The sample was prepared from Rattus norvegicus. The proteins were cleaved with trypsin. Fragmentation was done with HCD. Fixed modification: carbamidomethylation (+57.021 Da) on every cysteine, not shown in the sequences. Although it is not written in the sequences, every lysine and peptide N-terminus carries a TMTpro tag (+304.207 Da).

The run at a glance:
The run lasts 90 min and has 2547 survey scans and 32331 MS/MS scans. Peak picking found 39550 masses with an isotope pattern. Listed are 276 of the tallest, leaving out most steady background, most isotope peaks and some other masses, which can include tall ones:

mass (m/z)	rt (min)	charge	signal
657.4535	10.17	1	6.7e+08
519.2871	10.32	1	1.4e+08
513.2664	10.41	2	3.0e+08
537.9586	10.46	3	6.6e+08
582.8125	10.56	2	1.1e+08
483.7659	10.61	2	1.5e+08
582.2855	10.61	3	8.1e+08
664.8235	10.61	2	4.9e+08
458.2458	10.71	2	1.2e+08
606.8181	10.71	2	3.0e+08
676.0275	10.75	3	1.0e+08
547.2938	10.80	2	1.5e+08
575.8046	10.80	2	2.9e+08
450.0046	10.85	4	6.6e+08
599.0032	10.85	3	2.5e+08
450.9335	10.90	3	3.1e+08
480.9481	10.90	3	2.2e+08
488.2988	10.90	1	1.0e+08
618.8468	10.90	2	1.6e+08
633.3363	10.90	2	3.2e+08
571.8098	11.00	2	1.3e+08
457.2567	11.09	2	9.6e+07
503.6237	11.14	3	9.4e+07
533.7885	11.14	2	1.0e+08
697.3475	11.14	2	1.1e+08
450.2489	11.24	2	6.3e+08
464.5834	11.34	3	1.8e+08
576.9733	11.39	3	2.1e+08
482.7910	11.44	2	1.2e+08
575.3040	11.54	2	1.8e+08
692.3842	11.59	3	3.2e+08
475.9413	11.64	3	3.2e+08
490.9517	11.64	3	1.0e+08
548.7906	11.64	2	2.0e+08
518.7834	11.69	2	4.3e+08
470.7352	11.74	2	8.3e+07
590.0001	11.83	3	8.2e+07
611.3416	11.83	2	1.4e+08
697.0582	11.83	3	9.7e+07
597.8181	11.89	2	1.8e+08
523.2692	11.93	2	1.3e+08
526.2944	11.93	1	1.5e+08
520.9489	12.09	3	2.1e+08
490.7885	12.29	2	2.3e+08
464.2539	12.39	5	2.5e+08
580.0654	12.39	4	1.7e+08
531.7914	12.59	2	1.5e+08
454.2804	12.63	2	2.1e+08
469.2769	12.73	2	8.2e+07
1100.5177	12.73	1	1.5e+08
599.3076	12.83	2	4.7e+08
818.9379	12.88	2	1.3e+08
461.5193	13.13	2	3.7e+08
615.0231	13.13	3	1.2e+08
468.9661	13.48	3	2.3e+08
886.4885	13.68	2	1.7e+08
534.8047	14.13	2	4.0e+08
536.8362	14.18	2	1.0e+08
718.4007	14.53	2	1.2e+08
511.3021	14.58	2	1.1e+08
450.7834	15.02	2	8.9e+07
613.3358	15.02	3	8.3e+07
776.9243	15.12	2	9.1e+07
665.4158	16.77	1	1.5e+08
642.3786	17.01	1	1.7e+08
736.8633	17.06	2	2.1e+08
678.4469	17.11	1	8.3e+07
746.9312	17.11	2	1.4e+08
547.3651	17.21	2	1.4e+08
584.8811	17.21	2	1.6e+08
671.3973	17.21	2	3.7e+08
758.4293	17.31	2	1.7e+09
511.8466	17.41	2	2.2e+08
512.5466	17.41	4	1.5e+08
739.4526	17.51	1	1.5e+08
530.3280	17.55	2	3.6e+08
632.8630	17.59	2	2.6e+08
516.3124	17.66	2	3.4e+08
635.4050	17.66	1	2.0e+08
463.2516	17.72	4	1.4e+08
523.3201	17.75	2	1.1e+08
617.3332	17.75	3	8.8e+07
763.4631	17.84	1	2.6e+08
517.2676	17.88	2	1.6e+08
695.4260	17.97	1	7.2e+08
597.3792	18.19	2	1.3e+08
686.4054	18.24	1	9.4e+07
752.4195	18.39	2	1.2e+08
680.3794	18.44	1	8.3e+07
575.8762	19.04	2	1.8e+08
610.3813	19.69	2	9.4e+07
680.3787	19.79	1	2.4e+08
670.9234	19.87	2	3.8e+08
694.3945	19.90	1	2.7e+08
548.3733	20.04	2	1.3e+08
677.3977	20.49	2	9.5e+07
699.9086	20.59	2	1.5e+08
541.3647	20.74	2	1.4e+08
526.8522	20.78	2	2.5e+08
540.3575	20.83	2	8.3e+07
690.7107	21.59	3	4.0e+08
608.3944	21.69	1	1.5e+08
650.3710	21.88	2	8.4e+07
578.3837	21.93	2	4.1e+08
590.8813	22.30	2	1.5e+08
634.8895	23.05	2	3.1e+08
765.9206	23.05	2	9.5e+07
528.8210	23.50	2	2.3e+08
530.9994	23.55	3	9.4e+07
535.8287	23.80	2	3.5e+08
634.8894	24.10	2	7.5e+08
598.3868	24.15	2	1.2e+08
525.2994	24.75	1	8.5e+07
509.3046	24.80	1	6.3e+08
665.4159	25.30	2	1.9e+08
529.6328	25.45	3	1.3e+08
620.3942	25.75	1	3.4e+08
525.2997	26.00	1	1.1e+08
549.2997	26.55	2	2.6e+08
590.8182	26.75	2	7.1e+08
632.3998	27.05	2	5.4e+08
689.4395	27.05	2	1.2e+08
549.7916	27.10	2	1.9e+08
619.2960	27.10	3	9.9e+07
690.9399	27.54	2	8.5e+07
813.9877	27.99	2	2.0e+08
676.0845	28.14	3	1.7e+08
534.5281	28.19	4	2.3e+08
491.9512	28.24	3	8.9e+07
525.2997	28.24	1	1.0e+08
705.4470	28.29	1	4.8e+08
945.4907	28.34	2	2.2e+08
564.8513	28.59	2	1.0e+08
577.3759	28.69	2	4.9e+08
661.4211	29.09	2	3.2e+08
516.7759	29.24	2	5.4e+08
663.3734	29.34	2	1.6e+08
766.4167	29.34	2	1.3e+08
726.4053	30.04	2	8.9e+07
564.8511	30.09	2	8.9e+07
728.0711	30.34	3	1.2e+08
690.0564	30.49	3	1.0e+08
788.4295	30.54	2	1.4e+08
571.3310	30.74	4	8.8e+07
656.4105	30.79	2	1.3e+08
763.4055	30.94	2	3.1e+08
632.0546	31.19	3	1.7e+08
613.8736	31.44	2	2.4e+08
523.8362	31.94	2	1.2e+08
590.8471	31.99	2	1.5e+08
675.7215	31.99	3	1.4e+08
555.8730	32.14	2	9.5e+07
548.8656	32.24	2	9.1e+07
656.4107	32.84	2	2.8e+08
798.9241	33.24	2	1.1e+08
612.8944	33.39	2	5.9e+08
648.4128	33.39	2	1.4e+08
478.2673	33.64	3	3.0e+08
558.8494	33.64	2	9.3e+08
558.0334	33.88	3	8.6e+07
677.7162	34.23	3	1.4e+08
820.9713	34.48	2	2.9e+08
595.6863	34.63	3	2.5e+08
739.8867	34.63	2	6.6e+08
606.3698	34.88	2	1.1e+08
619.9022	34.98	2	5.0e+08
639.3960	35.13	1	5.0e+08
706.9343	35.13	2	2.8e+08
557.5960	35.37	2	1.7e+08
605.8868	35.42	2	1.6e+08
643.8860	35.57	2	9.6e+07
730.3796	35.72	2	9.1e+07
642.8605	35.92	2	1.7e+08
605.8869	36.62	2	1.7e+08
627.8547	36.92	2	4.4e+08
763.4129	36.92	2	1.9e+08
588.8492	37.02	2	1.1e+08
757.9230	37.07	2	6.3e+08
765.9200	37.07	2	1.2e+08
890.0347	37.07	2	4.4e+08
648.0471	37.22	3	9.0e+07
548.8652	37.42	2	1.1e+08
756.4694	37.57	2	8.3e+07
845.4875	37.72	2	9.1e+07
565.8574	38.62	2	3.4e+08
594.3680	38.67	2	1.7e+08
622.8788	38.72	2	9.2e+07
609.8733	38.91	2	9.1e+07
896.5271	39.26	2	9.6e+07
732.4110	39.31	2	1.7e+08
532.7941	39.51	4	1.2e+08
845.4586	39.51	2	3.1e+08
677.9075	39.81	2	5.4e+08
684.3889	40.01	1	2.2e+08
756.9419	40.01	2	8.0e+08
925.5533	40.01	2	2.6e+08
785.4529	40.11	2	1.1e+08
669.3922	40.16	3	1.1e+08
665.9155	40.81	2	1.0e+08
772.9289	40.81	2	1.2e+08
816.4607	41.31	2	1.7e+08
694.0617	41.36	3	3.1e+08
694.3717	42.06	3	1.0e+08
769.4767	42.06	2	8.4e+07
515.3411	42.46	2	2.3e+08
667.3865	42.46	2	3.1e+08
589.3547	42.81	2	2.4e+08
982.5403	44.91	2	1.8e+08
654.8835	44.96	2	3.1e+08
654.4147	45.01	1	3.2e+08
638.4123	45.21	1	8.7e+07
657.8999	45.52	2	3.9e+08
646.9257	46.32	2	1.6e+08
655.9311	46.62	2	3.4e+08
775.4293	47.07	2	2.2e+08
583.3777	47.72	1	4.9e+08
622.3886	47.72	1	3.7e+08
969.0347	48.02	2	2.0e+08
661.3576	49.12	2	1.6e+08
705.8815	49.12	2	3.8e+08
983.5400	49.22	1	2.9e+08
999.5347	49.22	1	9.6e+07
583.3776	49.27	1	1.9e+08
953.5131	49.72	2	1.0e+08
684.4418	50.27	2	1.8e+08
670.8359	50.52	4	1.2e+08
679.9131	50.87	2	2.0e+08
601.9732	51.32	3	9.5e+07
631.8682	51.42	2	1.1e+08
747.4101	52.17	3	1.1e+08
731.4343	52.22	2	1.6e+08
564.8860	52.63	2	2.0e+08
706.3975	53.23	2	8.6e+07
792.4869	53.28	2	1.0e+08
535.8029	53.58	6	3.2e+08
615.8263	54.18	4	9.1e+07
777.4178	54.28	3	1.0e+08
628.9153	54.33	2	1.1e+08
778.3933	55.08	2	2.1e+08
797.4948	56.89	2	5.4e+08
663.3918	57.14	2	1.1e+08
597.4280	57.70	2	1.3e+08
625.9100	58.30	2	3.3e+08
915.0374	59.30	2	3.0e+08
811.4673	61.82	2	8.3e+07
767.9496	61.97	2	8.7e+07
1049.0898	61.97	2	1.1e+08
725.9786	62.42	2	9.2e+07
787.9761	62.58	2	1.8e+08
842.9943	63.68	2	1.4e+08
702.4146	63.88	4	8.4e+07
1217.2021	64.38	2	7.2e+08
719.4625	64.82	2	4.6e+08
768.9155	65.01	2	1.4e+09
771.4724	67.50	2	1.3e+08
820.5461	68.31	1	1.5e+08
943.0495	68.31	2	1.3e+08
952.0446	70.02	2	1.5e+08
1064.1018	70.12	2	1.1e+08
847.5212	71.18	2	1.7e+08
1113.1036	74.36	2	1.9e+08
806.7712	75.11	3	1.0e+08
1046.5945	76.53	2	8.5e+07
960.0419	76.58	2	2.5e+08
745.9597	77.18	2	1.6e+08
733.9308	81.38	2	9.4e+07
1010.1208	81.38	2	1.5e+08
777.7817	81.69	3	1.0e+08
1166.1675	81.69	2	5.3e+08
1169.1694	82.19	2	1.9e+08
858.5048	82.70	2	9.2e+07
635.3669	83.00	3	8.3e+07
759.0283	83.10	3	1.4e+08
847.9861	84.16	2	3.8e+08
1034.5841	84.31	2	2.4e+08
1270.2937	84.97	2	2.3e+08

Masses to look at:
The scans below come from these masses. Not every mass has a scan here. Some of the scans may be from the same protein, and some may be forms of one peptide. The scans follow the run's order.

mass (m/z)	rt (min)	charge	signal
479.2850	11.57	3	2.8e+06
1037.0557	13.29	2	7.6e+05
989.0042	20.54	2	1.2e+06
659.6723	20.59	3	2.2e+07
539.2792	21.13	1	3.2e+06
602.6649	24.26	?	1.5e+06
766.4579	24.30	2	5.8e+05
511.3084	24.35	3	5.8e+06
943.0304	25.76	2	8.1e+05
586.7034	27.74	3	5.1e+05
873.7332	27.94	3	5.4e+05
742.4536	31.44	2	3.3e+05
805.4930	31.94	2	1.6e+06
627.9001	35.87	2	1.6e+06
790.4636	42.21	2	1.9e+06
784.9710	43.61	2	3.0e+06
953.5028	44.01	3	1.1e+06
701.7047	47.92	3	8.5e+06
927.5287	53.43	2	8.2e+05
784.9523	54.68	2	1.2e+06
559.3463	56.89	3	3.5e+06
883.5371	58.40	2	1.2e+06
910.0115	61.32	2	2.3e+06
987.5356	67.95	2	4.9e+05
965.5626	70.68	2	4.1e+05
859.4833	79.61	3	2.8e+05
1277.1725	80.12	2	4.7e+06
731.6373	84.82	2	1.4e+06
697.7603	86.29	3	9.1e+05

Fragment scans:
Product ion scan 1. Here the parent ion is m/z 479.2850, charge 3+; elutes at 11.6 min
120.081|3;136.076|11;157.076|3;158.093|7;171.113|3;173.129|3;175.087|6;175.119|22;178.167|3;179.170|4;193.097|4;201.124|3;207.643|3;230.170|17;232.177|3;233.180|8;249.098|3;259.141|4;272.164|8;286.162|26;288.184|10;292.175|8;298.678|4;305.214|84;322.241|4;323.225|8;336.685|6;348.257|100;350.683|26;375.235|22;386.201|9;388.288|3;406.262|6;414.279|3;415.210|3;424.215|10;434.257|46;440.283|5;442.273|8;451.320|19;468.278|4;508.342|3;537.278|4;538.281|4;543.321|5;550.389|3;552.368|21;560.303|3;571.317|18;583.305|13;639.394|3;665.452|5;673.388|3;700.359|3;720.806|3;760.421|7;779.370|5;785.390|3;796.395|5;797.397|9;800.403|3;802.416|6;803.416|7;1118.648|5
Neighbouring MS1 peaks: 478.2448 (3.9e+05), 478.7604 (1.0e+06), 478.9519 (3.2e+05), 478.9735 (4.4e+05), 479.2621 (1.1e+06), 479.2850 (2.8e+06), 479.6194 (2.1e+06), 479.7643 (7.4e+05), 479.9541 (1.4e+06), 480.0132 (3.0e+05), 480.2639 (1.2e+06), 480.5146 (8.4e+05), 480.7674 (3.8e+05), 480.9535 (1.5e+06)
Fragment matches: y1 +K 451.32, y2 +T 552.37, y3 +I 665.45, b1 +E 434.26, b2 +H 571.32, b2++ 286.16, b3 +E 700.36, b3++ 350.68, b4++ +A 386.20, a1 406.26, a2 543.32, tag ion 305.21
Proposed sequence: EHEAITK, probability 99%
From: Histone acetyltransferase KAT8 (Kat8, Q5XI06)

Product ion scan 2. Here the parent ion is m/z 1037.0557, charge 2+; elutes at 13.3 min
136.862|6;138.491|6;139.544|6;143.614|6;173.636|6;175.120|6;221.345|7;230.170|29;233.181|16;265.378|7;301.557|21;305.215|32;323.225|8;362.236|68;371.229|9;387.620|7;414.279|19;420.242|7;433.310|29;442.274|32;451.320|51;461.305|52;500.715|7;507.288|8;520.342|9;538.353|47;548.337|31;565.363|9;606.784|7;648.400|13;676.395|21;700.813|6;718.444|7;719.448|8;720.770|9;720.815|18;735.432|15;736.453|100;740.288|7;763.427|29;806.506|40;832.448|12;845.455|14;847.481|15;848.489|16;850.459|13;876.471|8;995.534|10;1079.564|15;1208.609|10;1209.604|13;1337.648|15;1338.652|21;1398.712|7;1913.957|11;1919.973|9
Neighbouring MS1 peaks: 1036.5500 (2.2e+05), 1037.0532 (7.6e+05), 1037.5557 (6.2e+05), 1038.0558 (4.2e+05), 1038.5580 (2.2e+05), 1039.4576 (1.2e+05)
Fragment matches: y1 +K 451.32, y2 +S 538.35, y4 +PT 736.45, b1 +G 362.24, b2 +V 461.31, b3 +S 548.34, b4 +Q 676.40, b5 +S 763.43, b6 +S 850.46, b8 +TQ 1079.56, b9 +E 1208.61, b10 +E 1337.65, y4-H2O 718.44, y5-H2O 847.48, b6-H2O 832.45, a2 433.31, a3 520.34, a4 648.40, a5 735.43, tag ion 305.22, y5-H2O 13C 848.49, b9 13C 1209.60, b10 13C 1338.65
Proposed sequence: GVSQSSTQEEPTSK, probability 99%
From: Pre-mRNA-splicing factor CWC22 homolog (A0ABK0LMI9)

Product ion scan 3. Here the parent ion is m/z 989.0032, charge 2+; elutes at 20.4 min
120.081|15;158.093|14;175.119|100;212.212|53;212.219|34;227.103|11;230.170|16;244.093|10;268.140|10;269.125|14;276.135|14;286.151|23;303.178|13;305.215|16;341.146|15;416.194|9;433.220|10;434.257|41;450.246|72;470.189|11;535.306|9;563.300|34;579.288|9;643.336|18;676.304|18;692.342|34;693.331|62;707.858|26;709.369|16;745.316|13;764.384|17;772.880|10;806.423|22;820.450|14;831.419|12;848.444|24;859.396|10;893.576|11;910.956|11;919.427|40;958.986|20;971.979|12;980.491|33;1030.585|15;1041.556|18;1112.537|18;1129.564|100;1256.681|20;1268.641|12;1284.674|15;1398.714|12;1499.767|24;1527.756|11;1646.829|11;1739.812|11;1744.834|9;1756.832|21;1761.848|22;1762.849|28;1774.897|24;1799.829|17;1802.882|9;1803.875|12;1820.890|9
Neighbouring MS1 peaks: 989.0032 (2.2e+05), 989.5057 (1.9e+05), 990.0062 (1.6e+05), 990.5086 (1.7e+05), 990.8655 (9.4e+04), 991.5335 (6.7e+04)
Fragment matches: y1 +R 175.12, y2 +Q 303.18, y3 +F 450.25, y4 +E 579.29, y5 +N 693.33, y7 +PE 919.43, y9 +PL 1129.56, y10++ +R 643.34, y11++ +E 707.86, b1 +E 434.26, b2 +E 563.30, b3 +E 692.34, b4 +R 848.44, b8 1284.67, b9 +N 1398.71, b10 +E 1527.76, b10++ 764.38, b12 +FQ 1802.88, y1-NH3 158.09, y2-NH3 286.15, y3-NH3 433.22, y5-NH3 676.30, y9-NH3 1112.54, y10-NH3 1268.64, b4-NH3 831.42, b6-NH3 1041.56, a2 535.31, a4 820.45, a8 1256.68, a10 1499.77, a12 1774.90, precursor-NH3++ 980.49, int(PE) 227.10, int(EN) 244.09, int(FQ) 276.14, int(PEN) 341.15, int(PENE) 470.19, int(PENEFQ) 745.32, F immonium 120.08, tag ion 305.22, b12 13C 1803.88
Proposed sequence: EEERPLPENEFQR, probability 99%
From: Potassium voltage-gated channel subfamily A member 2 (Kcna2, P63142)

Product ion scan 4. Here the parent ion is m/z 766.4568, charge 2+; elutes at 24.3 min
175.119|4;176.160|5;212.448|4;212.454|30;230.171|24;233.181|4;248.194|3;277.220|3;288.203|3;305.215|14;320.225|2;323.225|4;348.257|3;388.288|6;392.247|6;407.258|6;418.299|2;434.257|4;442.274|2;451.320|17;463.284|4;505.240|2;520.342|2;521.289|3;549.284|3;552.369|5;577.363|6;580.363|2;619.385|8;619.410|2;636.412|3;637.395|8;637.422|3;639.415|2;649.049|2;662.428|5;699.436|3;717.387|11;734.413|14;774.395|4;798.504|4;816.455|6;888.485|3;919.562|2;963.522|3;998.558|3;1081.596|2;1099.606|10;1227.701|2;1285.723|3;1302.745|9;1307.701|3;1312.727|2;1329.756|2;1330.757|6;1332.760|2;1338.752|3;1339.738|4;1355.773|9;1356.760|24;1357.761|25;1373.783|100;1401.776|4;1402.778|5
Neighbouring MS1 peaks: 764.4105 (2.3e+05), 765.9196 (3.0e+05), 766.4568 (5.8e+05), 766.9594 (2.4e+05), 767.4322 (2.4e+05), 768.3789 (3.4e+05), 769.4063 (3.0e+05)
Fragment matches: y1 +K 451.32, y2 +T 552.37, y3 +F 699.44, y4 +V 798.50, b1 +S 392.25, b2 +A 463.28, b3 +R 619.39, b4 +D 734.41, b7 +VFT 1081.60, b4-NH3 717.39, b5-NH3 816.46, b6-NH3 963.52, tag ion 305.22
Proposed sequence: SARDVFTK, probability 99%
From: Non-selective voltage-gated ion channel VDAC1 (Vdac1, Q9Z2L0)

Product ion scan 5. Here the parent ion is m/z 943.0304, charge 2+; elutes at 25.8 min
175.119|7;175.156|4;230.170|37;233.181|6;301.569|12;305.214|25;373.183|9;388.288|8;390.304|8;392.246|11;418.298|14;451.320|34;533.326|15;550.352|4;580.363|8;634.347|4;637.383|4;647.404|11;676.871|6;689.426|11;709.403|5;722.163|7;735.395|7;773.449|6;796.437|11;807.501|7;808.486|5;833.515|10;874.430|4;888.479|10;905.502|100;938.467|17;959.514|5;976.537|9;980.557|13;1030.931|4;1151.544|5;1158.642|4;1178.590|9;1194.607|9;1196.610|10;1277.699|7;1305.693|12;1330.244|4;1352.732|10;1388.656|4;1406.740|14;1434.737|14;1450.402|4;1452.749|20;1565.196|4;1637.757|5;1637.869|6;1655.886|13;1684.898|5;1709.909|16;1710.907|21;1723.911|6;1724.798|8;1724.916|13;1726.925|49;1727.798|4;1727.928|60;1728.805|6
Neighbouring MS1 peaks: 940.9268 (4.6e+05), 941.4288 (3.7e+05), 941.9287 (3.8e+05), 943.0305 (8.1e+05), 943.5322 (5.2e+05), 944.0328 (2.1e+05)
Fragment matches: y1 +K 451.32, y2 +E 580.36, y3 +E 709.40, y4 +S 796.44, y6 +AI 980.56, y9 +RTD 1352.73, y9++ 676.87, b1 +I 418.30, b2 +D 533.33, b3 +R 689.43, b5 +TD 905.50, b6 +A 976.54, b9 +ISE 1305.69, b10 +E 1434.74, b4-NH3 773.45, b5-NH3 888.48, b6-NH3 959.51, b8-H2O 1158.64, a1 390.30, a9 1277.70, a10 1406.74, int(DRT) 373.18, tag ion 305.21
Proposed sequence: IDRTDAISEEK, probability 99%
From: a variant or close relative of Small COPII coat GTPase SAR1B (Sar1b, Q5HZY2)

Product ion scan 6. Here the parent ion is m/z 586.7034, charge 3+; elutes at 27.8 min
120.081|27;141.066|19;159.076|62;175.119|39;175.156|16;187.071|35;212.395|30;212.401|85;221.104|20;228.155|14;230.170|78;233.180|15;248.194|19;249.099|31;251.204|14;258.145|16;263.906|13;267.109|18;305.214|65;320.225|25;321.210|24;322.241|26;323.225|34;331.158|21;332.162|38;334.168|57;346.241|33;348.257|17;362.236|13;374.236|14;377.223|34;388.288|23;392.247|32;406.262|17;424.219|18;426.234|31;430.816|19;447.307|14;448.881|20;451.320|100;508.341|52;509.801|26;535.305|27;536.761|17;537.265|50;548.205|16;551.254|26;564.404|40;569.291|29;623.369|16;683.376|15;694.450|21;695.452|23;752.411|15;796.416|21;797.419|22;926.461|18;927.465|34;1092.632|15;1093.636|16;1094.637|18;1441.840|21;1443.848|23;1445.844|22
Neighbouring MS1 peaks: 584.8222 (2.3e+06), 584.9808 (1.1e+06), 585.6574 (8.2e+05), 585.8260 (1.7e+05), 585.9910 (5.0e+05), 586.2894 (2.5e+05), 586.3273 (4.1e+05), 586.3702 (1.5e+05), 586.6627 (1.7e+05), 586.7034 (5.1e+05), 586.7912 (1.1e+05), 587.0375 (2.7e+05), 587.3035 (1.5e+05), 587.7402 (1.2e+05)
Fragment matches: y1 +K 451.32, y2 +G 508.34, y3 +D 623.37, y4 +E 752.41, b3++ +KGV 447.31, tag ion 305.21
Proposed sequence: KGVLEDGK, probability 90%
From: Disks large-associated protein 4 (Dlgap4, P97839)

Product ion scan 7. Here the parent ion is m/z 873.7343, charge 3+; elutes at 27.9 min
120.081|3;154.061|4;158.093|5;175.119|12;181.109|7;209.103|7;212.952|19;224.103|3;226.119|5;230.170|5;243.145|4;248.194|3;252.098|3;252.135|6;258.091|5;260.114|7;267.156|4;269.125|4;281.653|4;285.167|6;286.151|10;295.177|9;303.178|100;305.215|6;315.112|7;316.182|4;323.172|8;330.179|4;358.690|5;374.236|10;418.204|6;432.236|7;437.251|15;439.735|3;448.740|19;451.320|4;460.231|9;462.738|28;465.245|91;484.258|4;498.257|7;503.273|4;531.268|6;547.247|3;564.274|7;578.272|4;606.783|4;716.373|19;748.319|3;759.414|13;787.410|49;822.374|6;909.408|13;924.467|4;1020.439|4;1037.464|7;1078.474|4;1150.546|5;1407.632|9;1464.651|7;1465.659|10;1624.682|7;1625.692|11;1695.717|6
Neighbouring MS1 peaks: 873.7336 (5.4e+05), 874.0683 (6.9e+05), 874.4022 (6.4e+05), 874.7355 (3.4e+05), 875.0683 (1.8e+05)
Fragment matches: y1 +R 175.12, y2 +Q 303.18, y3 +D 418.20, y4 +E 547.25, y6 +FQ 822.37, y7 +S 909.41, y8 +Q 1037.46, y9 +L 1150.55, y11 +PC 1407.63, y12 +G 1464.65, y13 +C 1624.68, y14 +A 1695.72, b1 +C 465.25, b4 +PPG 716.37, b5 +A 787.41, b6 +H 924.47, b6++ 462.74, b7++ +A 498.26, b8++ +C 578.27, b9++ +G 606.78, y1-NH3 158.09, y2-H2O 285.17, y2-NH3 286.15, y8-NH3 1020.44, a1 437.25, a5 759.41, int(AH-CO) 181.11, int(AH) 209.10, int(PGA) 226.12, int(PPG) 252.14, int(PC) 258.09, int(CGP) 315.11, int(PPGA) 323.17, int(PPGAH) 460.23, int(PPGAHA) 531.27, F immonium 120.08, tag ion 305.22, y12 13C 1465.66, y13 13C 1625.69
Proposed sequence: CPPGAHACGPCLQSFQEDQR, probability 99%
From: Neural proliferation differentiation and control protein 1 (Npdc1, F7EWX9)

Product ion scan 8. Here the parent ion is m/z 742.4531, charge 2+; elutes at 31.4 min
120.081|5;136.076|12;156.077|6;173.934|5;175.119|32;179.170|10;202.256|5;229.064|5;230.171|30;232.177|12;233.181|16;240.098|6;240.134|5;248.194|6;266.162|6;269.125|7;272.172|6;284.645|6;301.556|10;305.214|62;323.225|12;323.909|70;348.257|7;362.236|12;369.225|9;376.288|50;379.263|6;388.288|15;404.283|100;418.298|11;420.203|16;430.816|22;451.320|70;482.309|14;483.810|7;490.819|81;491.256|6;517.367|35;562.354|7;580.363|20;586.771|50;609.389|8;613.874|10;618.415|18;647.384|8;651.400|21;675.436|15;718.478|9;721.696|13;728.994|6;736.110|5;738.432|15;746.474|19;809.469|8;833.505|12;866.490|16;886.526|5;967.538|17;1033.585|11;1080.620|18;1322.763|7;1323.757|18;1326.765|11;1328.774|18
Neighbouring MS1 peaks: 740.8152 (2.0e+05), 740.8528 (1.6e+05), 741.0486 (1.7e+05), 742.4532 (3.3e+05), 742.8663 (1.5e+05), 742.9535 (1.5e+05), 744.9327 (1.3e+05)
Fragment matches: y1 +K 451.32, y2 +E 580.36, y3 +A 651.40, y5 +RC 967.54, y6 +L 1080.62, b1 +V 404.28, b2 +L 517.37, b4 +RC 833.51, b6 +AE 1033.59, y2-H2O 562.35, b5-H2O 886.53, a1 376.29, tag ion 305.21
Proposed sequence: VLRCAEK, probability 60%
From: ADAM metallopeptidase with thrombospondin type 1 motif, 16 (Adamts16, D3ZLL7), if the peptide is right

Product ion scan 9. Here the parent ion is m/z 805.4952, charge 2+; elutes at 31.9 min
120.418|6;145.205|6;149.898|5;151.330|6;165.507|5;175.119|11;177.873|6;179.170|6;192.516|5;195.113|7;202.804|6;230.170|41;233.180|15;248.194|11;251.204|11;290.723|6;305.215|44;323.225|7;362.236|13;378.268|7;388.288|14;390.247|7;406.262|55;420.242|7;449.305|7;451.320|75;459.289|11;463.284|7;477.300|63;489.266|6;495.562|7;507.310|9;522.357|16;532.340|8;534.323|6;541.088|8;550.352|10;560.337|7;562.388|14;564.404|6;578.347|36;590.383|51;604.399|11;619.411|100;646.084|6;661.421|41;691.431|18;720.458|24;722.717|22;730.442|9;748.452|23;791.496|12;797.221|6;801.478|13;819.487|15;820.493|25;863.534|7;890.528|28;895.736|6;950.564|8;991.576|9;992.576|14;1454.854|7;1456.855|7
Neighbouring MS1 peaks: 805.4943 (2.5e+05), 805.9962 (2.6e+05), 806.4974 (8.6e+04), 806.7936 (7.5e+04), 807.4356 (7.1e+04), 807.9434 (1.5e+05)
Fragment matches: y1 +K 451.32, y2 +A 522.36, y3 +P 619.41, y4 +T 720.46, y5 +A 791.50, b1 +T 406.26, b2 +A 477.30, b3 +L 590.38, b4 +A 661.42, b5 +S 748.45, b6 +A 819.49, b7 +A 890.53, b8 +T 991.58, b2-H2O 459.29, b5-H2O 730.44, b6-H2O 801.48, a1 378.27, a2 449.31, a3 562.39, tag ion 305.22
Proposed sequence: TALASAATPAK, probability 99%
From: Formin 2 (Fmn2, A0A8I6AUE2)

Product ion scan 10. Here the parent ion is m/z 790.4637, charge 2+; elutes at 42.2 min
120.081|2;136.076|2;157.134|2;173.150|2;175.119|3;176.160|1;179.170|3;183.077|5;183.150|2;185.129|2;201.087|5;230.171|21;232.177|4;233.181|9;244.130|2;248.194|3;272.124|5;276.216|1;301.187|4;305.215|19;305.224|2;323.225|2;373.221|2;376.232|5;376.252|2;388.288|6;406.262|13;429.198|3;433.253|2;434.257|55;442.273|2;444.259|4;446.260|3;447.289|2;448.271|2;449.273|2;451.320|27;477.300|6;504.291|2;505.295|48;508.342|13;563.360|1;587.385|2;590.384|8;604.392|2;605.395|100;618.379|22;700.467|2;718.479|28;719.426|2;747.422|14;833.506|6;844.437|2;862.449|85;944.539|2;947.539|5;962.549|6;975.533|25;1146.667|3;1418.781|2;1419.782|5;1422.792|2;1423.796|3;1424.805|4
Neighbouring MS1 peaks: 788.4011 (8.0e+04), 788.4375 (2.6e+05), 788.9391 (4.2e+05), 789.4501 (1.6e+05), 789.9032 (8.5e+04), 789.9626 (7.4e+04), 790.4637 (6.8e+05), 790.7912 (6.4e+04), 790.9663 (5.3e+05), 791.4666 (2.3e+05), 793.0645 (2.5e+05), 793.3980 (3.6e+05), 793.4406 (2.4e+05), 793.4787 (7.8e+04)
Fragment matches: y1 +K 451.32, y2 +G 508.34, y3 +P 605.40, y4 +L 718.48, y5 +D 833.51, y6 +E 962.55, y8 +AI 1146.67, b1 +E 434.26, b2 +A 505.30, b3 +I 618.38, b4 +E 747.42, b5 +D 862.45, b6 +L 975.53, y3-H2O 587.39, y4-H2O 700.47, y6-H2O 944.54, b5-H2O 844.44, a1 406.26, a2 477.30, a3 590.38, a4 719.43, a6 947.54, int(AI-CO) 157.13, int(AI) 185.13, int(AIED) 429.20, tag ion 305.22
Proposed sequence: EAIEDLPGK, probability 99%
From: ATP-binding cassette subfamily C member 4 (Abcc4, F1M3J4)

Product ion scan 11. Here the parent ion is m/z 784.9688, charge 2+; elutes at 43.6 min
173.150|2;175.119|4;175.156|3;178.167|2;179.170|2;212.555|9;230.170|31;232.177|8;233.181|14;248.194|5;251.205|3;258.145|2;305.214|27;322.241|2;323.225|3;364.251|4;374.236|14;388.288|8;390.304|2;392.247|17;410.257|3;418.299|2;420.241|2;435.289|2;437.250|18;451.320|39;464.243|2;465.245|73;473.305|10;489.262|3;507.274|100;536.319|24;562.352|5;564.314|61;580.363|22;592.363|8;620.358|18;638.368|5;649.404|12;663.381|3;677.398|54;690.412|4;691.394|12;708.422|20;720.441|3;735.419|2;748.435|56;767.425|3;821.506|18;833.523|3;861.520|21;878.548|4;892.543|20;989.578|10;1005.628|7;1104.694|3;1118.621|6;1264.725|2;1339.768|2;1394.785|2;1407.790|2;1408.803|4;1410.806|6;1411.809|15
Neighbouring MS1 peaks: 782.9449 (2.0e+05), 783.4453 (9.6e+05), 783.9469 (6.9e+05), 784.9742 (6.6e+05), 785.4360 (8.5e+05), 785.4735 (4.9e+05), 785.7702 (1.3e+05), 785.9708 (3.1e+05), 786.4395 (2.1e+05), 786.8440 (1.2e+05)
Fragment matches: y1 +K 451.32, y2 +E 580.36, y3 +Q 708.42, y4 +L 821.51, y5 +A 892.54, y6 +I 1005.63, y7 +V 1104.69, b1 +C 465.25, b2 +V 564.31, b3 +I 677.40, b4 +A 748.44, b5 +L 861.52, b6 +Q 989.58, b7 +E 1118.62, y2-H2O 562.35, y3-H2O 690.41, y3-NH3 691.39, a1 437.25, a2 536.32, a3 649.40, a4 720.44, a5 833.52, tag ion 305.21
Proposed sequence: CVIALQEK, probability 99%
From: Catenin alpha-1 (Ctnna1, Q5U302)

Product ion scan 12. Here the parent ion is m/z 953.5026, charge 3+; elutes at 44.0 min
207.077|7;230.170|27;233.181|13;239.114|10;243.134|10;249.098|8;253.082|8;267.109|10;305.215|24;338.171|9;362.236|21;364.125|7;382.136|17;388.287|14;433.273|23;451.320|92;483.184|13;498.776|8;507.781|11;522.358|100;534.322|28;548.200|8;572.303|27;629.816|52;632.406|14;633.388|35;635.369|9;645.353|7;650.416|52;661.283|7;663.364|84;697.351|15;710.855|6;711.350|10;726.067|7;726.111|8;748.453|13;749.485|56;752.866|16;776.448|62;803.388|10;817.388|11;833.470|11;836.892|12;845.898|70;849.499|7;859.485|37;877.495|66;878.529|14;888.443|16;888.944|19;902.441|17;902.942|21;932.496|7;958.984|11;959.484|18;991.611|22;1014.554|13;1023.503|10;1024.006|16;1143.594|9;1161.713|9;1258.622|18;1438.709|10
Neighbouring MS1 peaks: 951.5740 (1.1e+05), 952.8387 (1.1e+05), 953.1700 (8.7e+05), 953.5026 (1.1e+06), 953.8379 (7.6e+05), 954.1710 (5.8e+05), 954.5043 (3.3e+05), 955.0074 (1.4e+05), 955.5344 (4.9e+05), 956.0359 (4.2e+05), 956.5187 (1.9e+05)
Fragment matches: y1 +K 451.32, y2 +A 522.36, y3 +Q 650.42, y4 +V 749.49, y5 +E 878.53, y6 +L 991.61, y8 +GI 1161.71, b1 +G 362.24, b2 +A 433.27, b3 +T 534.32, b4 +E 663.36, b5 +L 776.45, b6 +T 877.50, b7 +H 1014.55, b7++ 507.78, b8 +E 1143.59, b8++ 572.30, b9 +D 1258.62, b9++ 629.82, b10++ +Y 711.35, y3-H2O 632.41, y3-NH3 633.39, b4-H2O 645.35, b6-H2O 859.49, b7-H2O++ 498.78, a4 635.37, a5 748.45, a6 849.50, int(TH) 239.11, int(EL) 243.13, int(HE-H2O) 249.10, int(HE) 267.11, int(HED-H2O) 364.13, int(HED) 382.14, int(THED) 483.18, tag ion 305.22
Proposed sequence: GATELTHEDYM[Oxidation]EGILEVQAK, probability 90%
From: 26S proteasome regulatory subunit 6A (Psmc3, Q63569)

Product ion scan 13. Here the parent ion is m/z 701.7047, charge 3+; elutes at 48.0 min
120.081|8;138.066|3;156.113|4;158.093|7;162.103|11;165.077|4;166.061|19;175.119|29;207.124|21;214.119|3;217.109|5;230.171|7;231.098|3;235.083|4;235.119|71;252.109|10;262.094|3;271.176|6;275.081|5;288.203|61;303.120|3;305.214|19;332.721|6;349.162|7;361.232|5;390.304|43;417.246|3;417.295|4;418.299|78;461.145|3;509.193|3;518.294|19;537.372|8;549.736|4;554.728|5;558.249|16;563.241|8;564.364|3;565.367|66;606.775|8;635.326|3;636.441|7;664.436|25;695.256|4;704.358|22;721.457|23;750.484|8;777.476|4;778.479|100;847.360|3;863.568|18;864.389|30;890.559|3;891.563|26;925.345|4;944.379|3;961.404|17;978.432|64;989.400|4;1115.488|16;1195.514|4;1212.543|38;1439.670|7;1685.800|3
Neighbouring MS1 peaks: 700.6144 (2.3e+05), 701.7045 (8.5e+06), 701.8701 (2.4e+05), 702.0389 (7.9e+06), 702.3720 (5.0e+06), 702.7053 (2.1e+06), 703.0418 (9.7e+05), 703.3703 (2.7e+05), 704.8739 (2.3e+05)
Fragment matches: y1 +R 175.12, y2 +L 288.20, y3 +E 417.25, y4 +T 518.29, y6 +GE 704.36, y7 +C 864.39, y8 +N 978.43, y9 +H 1115.49, y9++ 558.25, y10 +P 1212.54, y10++ 606.78, y13 +GGI 1439.67, y15 +FV 1685.80, b1 +I 418.30, b2 +F 565.37, b3 +V 664.44, b4 +G 721.46, b5 +G 778.48, b6 +I 891.56, y1-NH3 158.09, y2-NH3 271.18, y7-NH3 847.36, y8-NH3 961.40, y9-NH3++ 549.74, y10-NH3 1195.51, a1 390.30, a2 537.37, a3 636.44, a5 750.48, a6 863.57, int(PH-CO) 207.12, int(VGG) 214.12, int(ET) 231.10, int(PH) 235.12, int(HN) 252.11, int(NC) 275.08, int(PHN) 349.16, int(NCGE) 461.15, int(PHNC) 509.19, int(PHNCGE) 695.26, F immonium 120.08, tag ion 305.21
Proposed sequence: IFVGGIPHNCGETELR, probability 99%
From: DAZ associated protein 1 (Dazap1, A0A8I6ANV1)

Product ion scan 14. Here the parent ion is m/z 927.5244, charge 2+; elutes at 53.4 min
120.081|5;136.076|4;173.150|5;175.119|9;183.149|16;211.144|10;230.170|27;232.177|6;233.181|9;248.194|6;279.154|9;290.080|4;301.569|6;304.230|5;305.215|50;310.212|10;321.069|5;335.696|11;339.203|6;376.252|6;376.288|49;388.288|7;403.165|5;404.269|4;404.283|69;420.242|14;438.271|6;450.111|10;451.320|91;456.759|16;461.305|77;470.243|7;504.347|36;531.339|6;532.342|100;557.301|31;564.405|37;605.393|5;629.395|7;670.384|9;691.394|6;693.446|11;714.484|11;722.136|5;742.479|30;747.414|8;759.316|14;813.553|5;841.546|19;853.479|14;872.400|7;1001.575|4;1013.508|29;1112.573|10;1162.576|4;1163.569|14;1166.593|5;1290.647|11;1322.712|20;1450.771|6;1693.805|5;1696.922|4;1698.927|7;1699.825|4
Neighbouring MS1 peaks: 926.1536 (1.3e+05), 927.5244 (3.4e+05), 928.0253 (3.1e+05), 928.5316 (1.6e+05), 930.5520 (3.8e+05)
Fragment matches: y1 +K 451.32, y2 +I 564.41, y3 +E 693.45, y4 +C 853.48, y5 +C 1013.51, y6 +V 1112.57, y8 +PL 1322.71, y10 +GA 1450.77, b1 +V 404.28, b2 +G 461.31, b3 +A 532.34, b4 +P 629.40, b5 +L 742.48, b6 +V 841.55, b7 +C 1001.58, b9 +CE 1290.65, a1 376.29, a3 504.35, a5 714.48, a6 813.55, int(PL-CO) 183.15, int(PL) 211.14, int(CE) 290.08, int(PLV) 310.21, int(CC) 321.07, int(GAPL) 339.20, int(CEI) 403.17, int(CCE) 450.11, int(PLVC) 470.24, int(PLVCCE) 759.32, tag ion 305.22
Proposed sequence: VGAPLVCCEIK, probability 99%
From: Fatty acid CoA ligase Acsl3 (Acsl3, Q63151)

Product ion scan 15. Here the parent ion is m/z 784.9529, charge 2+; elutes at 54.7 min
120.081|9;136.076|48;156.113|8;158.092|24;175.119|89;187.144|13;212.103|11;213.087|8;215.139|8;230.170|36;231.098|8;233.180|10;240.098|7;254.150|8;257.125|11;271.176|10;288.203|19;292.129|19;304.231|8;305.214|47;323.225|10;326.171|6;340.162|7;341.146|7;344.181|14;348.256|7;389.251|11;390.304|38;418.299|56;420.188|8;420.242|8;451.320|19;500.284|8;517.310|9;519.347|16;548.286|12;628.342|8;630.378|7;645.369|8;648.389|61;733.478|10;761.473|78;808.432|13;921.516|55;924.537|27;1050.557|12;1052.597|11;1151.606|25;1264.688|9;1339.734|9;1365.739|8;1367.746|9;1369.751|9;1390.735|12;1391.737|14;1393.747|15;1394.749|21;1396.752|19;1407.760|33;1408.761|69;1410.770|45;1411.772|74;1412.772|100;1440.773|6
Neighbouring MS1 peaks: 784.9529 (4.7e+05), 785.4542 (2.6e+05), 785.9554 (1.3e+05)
Fragment matches: y1 +R 175.12, y2 +I 288.20, y3 +T 389.25, y4 +Q 517.31, y5 +Q 645.37, y6 +Y 808.43, y7 +L 921.52, y8 +E 1050.56, y9 +T 1151.61, b1 +L 418.30, b2 +T 519.35, b3 +E 648.39, b4 +L 761.47, b5 +Y 924.54, b6 +Q 1052.60, y1-NH3 158.09, y2-NH3 271.18, y4-NH3 500.28, y5-NH3 628.34, b3-H2O 630.38, a1 390.30, a4 733.48, int(TI-CO) 187.14, int(TE-H2O) 213.09, int(TI) 215.14, int(TE) 231.10, int(QQ) 257.13, int(YQ) 292.13, int(TEL-H2O) 326.17, int(TEL) 344.18, int(YQQ) 420.19, Y immonium 136.08, tag ion 305.21
Proposed sequence: LTELYQQTIR, probability 99%
From: Spectrin repeat containing nuclear envelope protein 1 (Syne1, A0ABK0LEP2)

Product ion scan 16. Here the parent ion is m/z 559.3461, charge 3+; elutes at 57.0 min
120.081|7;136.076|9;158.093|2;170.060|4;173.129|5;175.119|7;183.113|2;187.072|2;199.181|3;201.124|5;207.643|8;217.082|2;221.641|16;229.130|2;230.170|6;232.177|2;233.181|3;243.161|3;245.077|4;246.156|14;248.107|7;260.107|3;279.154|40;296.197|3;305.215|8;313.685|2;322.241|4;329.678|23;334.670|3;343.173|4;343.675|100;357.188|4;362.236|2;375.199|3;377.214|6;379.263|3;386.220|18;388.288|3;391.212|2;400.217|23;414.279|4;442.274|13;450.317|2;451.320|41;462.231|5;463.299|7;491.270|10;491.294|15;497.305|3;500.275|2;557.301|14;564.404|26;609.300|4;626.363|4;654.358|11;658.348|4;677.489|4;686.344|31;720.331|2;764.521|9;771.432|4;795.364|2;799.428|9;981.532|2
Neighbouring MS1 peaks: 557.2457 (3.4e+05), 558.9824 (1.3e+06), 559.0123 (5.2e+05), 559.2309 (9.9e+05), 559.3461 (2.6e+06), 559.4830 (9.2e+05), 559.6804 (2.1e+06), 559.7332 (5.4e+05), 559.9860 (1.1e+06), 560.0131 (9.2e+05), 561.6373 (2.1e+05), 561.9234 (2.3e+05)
Fragment matches: y1 +K 451.32, y2 +L 564.40, y3 +L 677.49, y4 +S 764.52, b1 +H 442.27, b1++ 221.64, b2 +D 557.30, b2++ 279.15, b3 +E 686.34, b3++ 343.68, b4 +I 799.43, b4++ 400.22, b6++ +IS 500.28, b3-H2O++ 334.67, b4-H2O++ 391.21, b6-H2O 981.53, b6-H2O++ 491.27, a1 414.28, a3 658.35, a4 771.43, int(IS-CO) 173.13, int(IS-H2O) 183.11, int(IS) 201.12, int(DE-CO) 217.08, int(DE) 245.08, tag ion 305.22
Proposed sequence: HDEIISLLK, probability 99%
From: Glutamate receptor-interacting protein 1 (Grip1, P97879)

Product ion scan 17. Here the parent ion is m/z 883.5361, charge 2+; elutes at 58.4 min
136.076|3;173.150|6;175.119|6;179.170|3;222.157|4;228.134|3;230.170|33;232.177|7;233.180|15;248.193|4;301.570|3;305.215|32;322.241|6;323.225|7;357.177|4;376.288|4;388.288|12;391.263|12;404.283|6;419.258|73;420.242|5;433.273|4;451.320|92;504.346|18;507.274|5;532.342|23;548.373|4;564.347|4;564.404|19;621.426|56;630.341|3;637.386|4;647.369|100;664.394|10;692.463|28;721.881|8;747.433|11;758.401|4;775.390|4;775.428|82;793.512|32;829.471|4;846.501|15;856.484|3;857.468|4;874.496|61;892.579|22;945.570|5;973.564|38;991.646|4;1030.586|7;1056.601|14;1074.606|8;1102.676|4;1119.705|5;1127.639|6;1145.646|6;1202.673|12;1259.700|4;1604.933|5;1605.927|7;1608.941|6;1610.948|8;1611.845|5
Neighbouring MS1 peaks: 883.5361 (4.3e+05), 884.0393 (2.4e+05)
Fragment matches: y1 +K 451.32, y2 +L 564.40, y3 +G 621.43, y4 +A 692.46, y5 +T 793.51, y6 +V 892.58, y7 +V 991.65, y8 +Q 1119.71, b1 +N 419.26, b2 +I 532.34, b3 +D 647.37, b4 +Q 775.43, b5 +V 874.50, b6 +V 973.56, b7 +T 1074.61, b8 +A 1145.65, b9 +G 1202.67, y8-NH3 1102.68, b3-NH3 630.34, b4-NH3 758.40, b5-H2O 856.48, b5-NH3 857.47, b7-H2O 1056.60, b8-H2O 1127.64, a1 391.26, a2 504.35, a4 747.43, a5 846.50, a6 945.57, int(QV) 228.13, int(IDQ) 357.18, tag ion 305.22
Proposed sequence: NIDQVVTAGLK, probability 99%
From: Glutathione hydrolase 1 proenzyme (Ggt1, P07314)

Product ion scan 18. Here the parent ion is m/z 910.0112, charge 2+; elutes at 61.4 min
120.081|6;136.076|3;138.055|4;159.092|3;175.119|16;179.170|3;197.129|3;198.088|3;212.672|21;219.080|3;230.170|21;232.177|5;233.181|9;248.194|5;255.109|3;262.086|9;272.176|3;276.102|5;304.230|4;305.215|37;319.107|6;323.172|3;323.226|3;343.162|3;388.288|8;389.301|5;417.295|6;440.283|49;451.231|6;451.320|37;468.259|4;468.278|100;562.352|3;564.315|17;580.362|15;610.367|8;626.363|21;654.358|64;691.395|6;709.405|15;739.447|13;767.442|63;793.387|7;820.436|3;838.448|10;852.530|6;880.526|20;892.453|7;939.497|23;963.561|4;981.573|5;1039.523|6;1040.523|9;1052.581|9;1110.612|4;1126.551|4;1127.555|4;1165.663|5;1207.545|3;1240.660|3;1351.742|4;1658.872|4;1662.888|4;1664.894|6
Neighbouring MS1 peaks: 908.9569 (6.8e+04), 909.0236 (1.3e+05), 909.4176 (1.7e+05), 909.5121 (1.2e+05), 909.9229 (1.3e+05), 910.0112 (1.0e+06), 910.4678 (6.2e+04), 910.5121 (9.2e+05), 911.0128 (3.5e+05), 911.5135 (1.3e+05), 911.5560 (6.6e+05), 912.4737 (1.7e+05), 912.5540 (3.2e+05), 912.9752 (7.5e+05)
Fragment matches: y1 +K 451.32, y2 +E 580.36, y3 +E 709.41, y4 +E 838.45, y5 +T 939.50, y6 +I 1052.58, y7 +L 1165.66, y8 +W 1351.74, b1 +Y 468.28, b2 +W 654.36, b3 +L 767.44, b4 +I 880.53, b5 +T 981.57, b6 +E 1110.61, y2-H2O 562.35, y3-H2O 691.40, y4-H2O 820.44, b5-H2O 963.56, a1 440.28, a2 626.36, a3 739.45, a4 852.53, Y immonium 136.08, W immonium 159.09, tag ion 305.22
Proposed sequence: YWLITEEEK, probability 99%
From: F-box only protein 3 (Fbxo3, D4ABP9)

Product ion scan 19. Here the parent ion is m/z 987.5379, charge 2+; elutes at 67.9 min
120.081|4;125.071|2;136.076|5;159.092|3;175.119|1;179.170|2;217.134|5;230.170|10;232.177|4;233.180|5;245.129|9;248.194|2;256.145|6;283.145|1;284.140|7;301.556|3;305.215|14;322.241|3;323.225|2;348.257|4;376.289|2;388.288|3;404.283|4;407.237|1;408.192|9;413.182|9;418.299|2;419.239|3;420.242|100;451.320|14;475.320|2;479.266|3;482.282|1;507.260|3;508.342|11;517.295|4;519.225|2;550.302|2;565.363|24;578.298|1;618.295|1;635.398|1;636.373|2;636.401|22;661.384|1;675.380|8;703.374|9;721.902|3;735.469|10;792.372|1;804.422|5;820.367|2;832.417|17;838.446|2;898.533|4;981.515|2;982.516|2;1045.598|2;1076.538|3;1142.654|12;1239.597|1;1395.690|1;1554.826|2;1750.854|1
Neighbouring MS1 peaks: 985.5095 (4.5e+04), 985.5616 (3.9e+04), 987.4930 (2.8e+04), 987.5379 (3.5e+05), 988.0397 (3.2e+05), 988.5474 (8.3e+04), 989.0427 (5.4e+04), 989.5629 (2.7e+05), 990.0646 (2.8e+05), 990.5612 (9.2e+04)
Fragment matches: y1 +K 451.32, y2 +G 508.34, y3 +G 565.36, y4 +A 636.40, y5 +V 735.47, y6 +Y 898.53, y7 +F 1045.60, y8 +P 1142.65, y11 +PWE 1554.83, b1 +D 420.24, b2 +P 517.30, b3 +W 703.37, b4 +E 832.42, b6 +PF 1076.54, b7 +Y 1239.60, a3 675.38, a4 804.42, int(PF-CO) 217.13, int(PF) 245.13, int(PW-CO) 256.15, int(PW) 284.14, int(PFY) 408.19, int(PWE) 413.18, int(PFYV) 507.26, int(PFYVA) 578.30, int(PWEPFY) 820.37, F immonium 120.08, Y immonium 136.08, W immonium 159.09, tag ion 305.22
Proposed sequence: DPWEPFYVAGGK, probability 99%
From: Beta-1,4-glucuronyltransferase 1 (B4gat1, D3ZHA1)

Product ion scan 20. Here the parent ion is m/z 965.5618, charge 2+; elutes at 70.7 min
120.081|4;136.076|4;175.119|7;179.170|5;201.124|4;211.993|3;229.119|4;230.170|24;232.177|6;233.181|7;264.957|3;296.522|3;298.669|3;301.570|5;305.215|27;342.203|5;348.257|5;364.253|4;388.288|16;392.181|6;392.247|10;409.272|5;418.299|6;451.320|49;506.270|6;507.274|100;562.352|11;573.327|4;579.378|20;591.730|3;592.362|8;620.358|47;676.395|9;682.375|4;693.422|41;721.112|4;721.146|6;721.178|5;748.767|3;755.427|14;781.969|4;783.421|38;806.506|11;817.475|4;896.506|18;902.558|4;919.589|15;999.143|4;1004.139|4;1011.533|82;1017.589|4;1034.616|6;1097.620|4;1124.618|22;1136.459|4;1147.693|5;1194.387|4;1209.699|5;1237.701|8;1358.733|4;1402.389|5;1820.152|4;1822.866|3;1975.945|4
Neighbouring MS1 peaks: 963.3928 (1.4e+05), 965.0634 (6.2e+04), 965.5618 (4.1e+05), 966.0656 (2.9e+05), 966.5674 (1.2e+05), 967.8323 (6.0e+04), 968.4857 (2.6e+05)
Fragment matches: y1 +K 451.32, y2 +Q 579.38, y3 +N 693.42, y4 +I 806.51, y5 +L 919.59, y6 +D 1034.62, y7 +L 1147.69, b1 +S 392.25, b2 +D 507.27, b3 +L 620.36, b4 +Y 783.42, b5 +L 896.51, b6 +D 1011.53, b7 +L 1124.62, b8 +I 1237.70, y2-NH3 562.35, y3-NH3 676.40, y5-NH3 902.56, y6-NH3 1017.59, a1 364.25, a3 592.36, a4 755.43, a8 1209.70, int(DL-CO) 201.12, int(DL) 229.12, int(LDL) 342.20, int(DLY) 392.18, Y immonium 136.08, tag ion 305.22
Proposed sequence: SDLYLDLINQK, probability 99%
From: Regulator of G-protein signaling 3 (Rgs3, P49797)

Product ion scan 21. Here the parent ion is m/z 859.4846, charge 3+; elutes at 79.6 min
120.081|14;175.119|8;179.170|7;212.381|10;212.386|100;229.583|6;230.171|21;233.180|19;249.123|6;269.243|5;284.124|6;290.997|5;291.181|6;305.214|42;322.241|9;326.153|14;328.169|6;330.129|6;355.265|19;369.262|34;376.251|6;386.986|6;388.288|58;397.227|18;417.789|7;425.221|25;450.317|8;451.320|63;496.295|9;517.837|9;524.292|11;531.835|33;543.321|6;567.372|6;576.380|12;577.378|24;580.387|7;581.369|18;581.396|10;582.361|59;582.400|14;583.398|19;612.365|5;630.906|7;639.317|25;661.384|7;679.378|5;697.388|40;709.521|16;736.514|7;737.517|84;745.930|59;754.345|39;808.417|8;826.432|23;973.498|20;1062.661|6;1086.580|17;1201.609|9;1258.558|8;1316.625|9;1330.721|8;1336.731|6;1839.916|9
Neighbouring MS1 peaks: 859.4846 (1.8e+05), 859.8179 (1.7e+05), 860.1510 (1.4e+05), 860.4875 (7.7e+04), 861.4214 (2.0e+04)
Fragment matches: y1 +K 451.32, y2 +M 582.36, y3 +D 697.39, y4 +E 826.43, y5 +F 973.50, y6 +L 1086.58, y7 +D 1201.61, y8 +D 1316.63, y13 1839.92, b1 +K 737.52, b1++ 369.26, b2++ +P 417.79, b4 +PM 1062.66, b4++ 531.84, b5++ +V 581.37, b6++ +V 630.91, b8++ +DD 745.93, y3-H2O 679.38, y4-H2O 808.42, a1 709.52, int(PPM) 326.15, int(PMV) 328.17, int(VDD) 330.13, int(PPMV) 425.22, int(PPMVV) 524.29, int(PPMVVD) 639.32, F immonium 120.08, tag ion 305.21
Proposed sequence: KPPMVVDDLFEDMK, probability 99%
From: Spectrin repeat containing nuclear envelope protein 1 (Syne1, A0ABK0LEP2)

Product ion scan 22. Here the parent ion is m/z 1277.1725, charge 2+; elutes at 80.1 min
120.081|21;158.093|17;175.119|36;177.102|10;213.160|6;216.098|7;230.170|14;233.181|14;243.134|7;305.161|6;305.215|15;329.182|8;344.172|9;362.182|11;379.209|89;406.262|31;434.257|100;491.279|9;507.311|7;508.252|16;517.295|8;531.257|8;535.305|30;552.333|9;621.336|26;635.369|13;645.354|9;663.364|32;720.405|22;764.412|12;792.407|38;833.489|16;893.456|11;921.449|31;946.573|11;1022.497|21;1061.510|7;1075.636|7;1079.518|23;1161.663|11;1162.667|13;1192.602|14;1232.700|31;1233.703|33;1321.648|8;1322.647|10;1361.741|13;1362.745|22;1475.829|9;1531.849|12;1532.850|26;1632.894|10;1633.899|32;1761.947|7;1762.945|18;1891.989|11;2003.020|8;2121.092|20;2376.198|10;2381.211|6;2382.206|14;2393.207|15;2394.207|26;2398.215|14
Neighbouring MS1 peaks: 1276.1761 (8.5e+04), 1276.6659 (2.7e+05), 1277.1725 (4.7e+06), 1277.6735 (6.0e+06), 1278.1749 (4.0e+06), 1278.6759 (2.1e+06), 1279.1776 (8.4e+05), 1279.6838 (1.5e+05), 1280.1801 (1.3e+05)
Fragment matches: y1 +R 175.12, y3 +GF 379.21, y4 +E 508.25, y5 +L 621.34, y6 +V 720.41, y7 +I 833.49, y8 +L 946.57, y10 +SQ 1161.66, y11 +A 1232.70, y12 +E 1361.74, y14 +GI 1531.85, y15 +T 1632.89, y16 +E 1761.95, b1 +E 434.26, b2 +T 535.31, b3 +Q 663.36, b4 +E 792.41, b5 +E 921.45, b6 +T 1022.50, b7 +G 1079.52, b8 +I 1192.60, b9 +E 1321.65, y1-NH3 158.09, y2-NH3 305.16, y3-NH3 362.18, b2-H2O 517.30, b3-H2O 645.35, b7-H2O 1061.51, a1 406.26, a2 507.31, a3 635.37, a4 764.41, a5 893.46, int(IV) 213.16, int(SQ) 216.10, int(IE) 243.13, int(SQL) 329.18, F immonium 120.08, tag ion 305.22, y10 13C 1162.67, y11 13C 1233.70, b9 13C 1322.65
Proposed sequence: ETQEETGIEASQLIVLEGFR, probability 99%
From: Bis(5'-nucleosyl)-tetraphosphatase [asymmetrical] (Nudt2, Q6PEC0)

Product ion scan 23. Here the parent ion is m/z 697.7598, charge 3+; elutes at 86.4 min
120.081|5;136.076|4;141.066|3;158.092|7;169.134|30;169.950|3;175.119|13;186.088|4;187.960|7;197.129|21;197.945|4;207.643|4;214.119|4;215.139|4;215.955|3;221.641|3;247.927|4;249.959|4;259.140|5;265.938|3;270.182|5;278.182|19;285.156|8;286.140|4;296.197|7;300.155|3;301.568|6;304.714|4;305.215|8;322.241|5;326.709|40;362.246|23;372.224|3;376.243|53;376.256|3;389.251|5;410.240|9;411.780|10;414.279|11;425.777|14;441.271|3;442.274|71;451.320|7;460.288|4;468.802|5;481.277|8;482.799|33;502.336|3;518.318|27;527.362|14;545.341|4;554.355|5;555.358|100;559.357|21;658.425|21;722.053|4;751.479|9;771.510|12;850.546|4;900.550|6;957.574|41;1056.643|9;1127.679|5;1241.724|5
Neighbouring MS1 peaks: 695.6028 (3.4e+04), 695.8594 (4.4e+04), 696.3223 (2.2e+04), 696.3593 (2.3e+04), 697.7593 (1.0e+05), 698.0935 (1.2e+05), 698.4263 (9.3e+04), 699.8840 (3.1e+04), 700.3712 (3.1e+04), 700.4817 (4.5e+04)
Fragment matches: y1 +R 175.12, y3 +IT 389.25, y4 +I 502.34, y5 +G 559.36, y6 +V 658.43, y7 +I 771.51, y8 +E 900.55, y9 +G 957.57, y10 +V 1056.64, y11 +A 1127.68, y12 +N 1241.72, b1 +H 442.27, b1++ 221.64, b2 +L 555.36, b2++ 278.18, b3++ +P 326.71, b4 +V 751.48, b4++ 376.24, b5 +V 850.55, b5++ 425.78, b6++ +N 482.80, b7++ +A 518.32, y1-NH3 158.09, y2-NH3 259.14, y3-NH3 372.22, a1 414.28, a2 527.36, int(PV-CO) 169.13, int(NA) 186.09, int(PV) 197.13, int(VN) 214.12, int(IT) 215.14, int(IVG) 270.18, int(VNA) 285.16, int(VGE) 286.14, int(PVV) 296.20, int(GEI) 300.16, int(PVVN) 410.24, int(PVVNA) 481.28, tag ion 305.22
Proposed sequence: HLPVVNAVGEIVGIITR, probability 99%
From: Chloride channel protein (Clcn6, A6IU39)

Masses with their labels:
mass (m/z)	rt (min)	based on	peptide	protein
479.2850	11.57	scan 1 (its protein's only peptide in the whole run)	EHEAITK	Kat8 (rests on one peptide)
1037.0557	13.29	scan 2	GVSQSSTQEEPTSK	Pre-mRNA-splicing factor CWC22 homolog (A0ABK0LMI9)
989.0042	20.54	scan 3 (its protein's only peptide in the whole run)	EEERPLPENEFQR	Kcna2 (rests on one peptide)
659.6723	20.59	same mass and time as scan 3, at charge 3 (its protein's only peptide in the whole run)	EEERPLPENEFQR	Kcna2 (rests on one peptide)
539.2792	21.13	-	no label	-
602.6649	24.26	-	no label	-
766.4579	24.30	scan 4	SARDVFTK	Vdac1
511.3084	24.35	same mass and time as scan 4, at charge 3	SARDVFTK	Vdac1
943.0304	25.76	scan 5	IDRTDAISEEK	a variant or close relative of Sar1b
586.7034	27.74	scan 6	KGVLEDGK	Dlgap4
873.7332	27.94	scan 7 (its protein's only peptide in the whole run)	CPPGAHACGPCLQSFQEDQR	Npdc1 (rests on one peptide)
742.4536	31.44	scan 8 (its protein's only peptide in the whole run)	VLRCAEK (uncertain)	Adamts16, if the peptide is right (rests on one peptide)
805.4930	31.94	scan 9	TALASAATPAK	Fmn2
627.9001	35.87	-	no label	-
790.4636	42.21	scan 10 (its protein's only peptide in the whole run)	EAIEDLPGK	Abcc4 (rests on one peptide)
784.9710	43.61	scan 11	CVIALQEK	Ctnna1
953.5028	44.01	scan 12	GATELTHEDYM[Oxidation]EGILEVQAK	Psmc3
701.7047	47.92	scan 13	IFVGGIPHNCGETELR	Dazap1
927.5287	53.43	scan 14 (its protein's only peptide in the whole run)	VGAPLVCCEIK	Acsl3 (rests on one peptide)
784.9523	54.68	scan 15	LTELYQQTIR	Syne1
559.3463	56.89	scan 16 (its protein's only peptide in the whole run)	HDEIISLLK	Grip1 (rests on one peptide)
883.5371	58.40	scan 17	NIDQVVTAGLK	Ggt1
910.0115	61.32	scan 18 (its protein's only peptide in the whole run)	YWLITEEEK	Fbxo3 (rests on one peptide)
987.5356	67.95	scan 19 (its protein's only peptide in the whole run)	DPWEPFYVAGGK	B4gat1 (rests on one peptide)
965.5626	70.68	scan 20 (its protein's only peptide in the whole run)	SDLYLDLINQK	Rgs3 (rests on one peptide)
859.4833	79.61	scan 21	KPPMVVDDLFEDMK	Syne1
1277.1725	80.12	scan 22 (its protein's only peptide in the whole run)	ETQEETGIEASQLIVLEGFR	Nudt2 (rests on one peptide)
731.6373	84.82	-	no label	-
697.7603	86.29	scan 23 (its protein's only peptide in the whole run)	HLPVVNAVGEIVGIITR	Clcn6 (rests on one peptide)

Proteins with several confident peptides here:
- Scans 15 and 21: 2 peptides of Spectrin repeat containing nuclear envelope protein 1 (Syne1, A0ABK0LEP2). These scans cover residues 45-58 and 5492-5501 of its 8820 residues.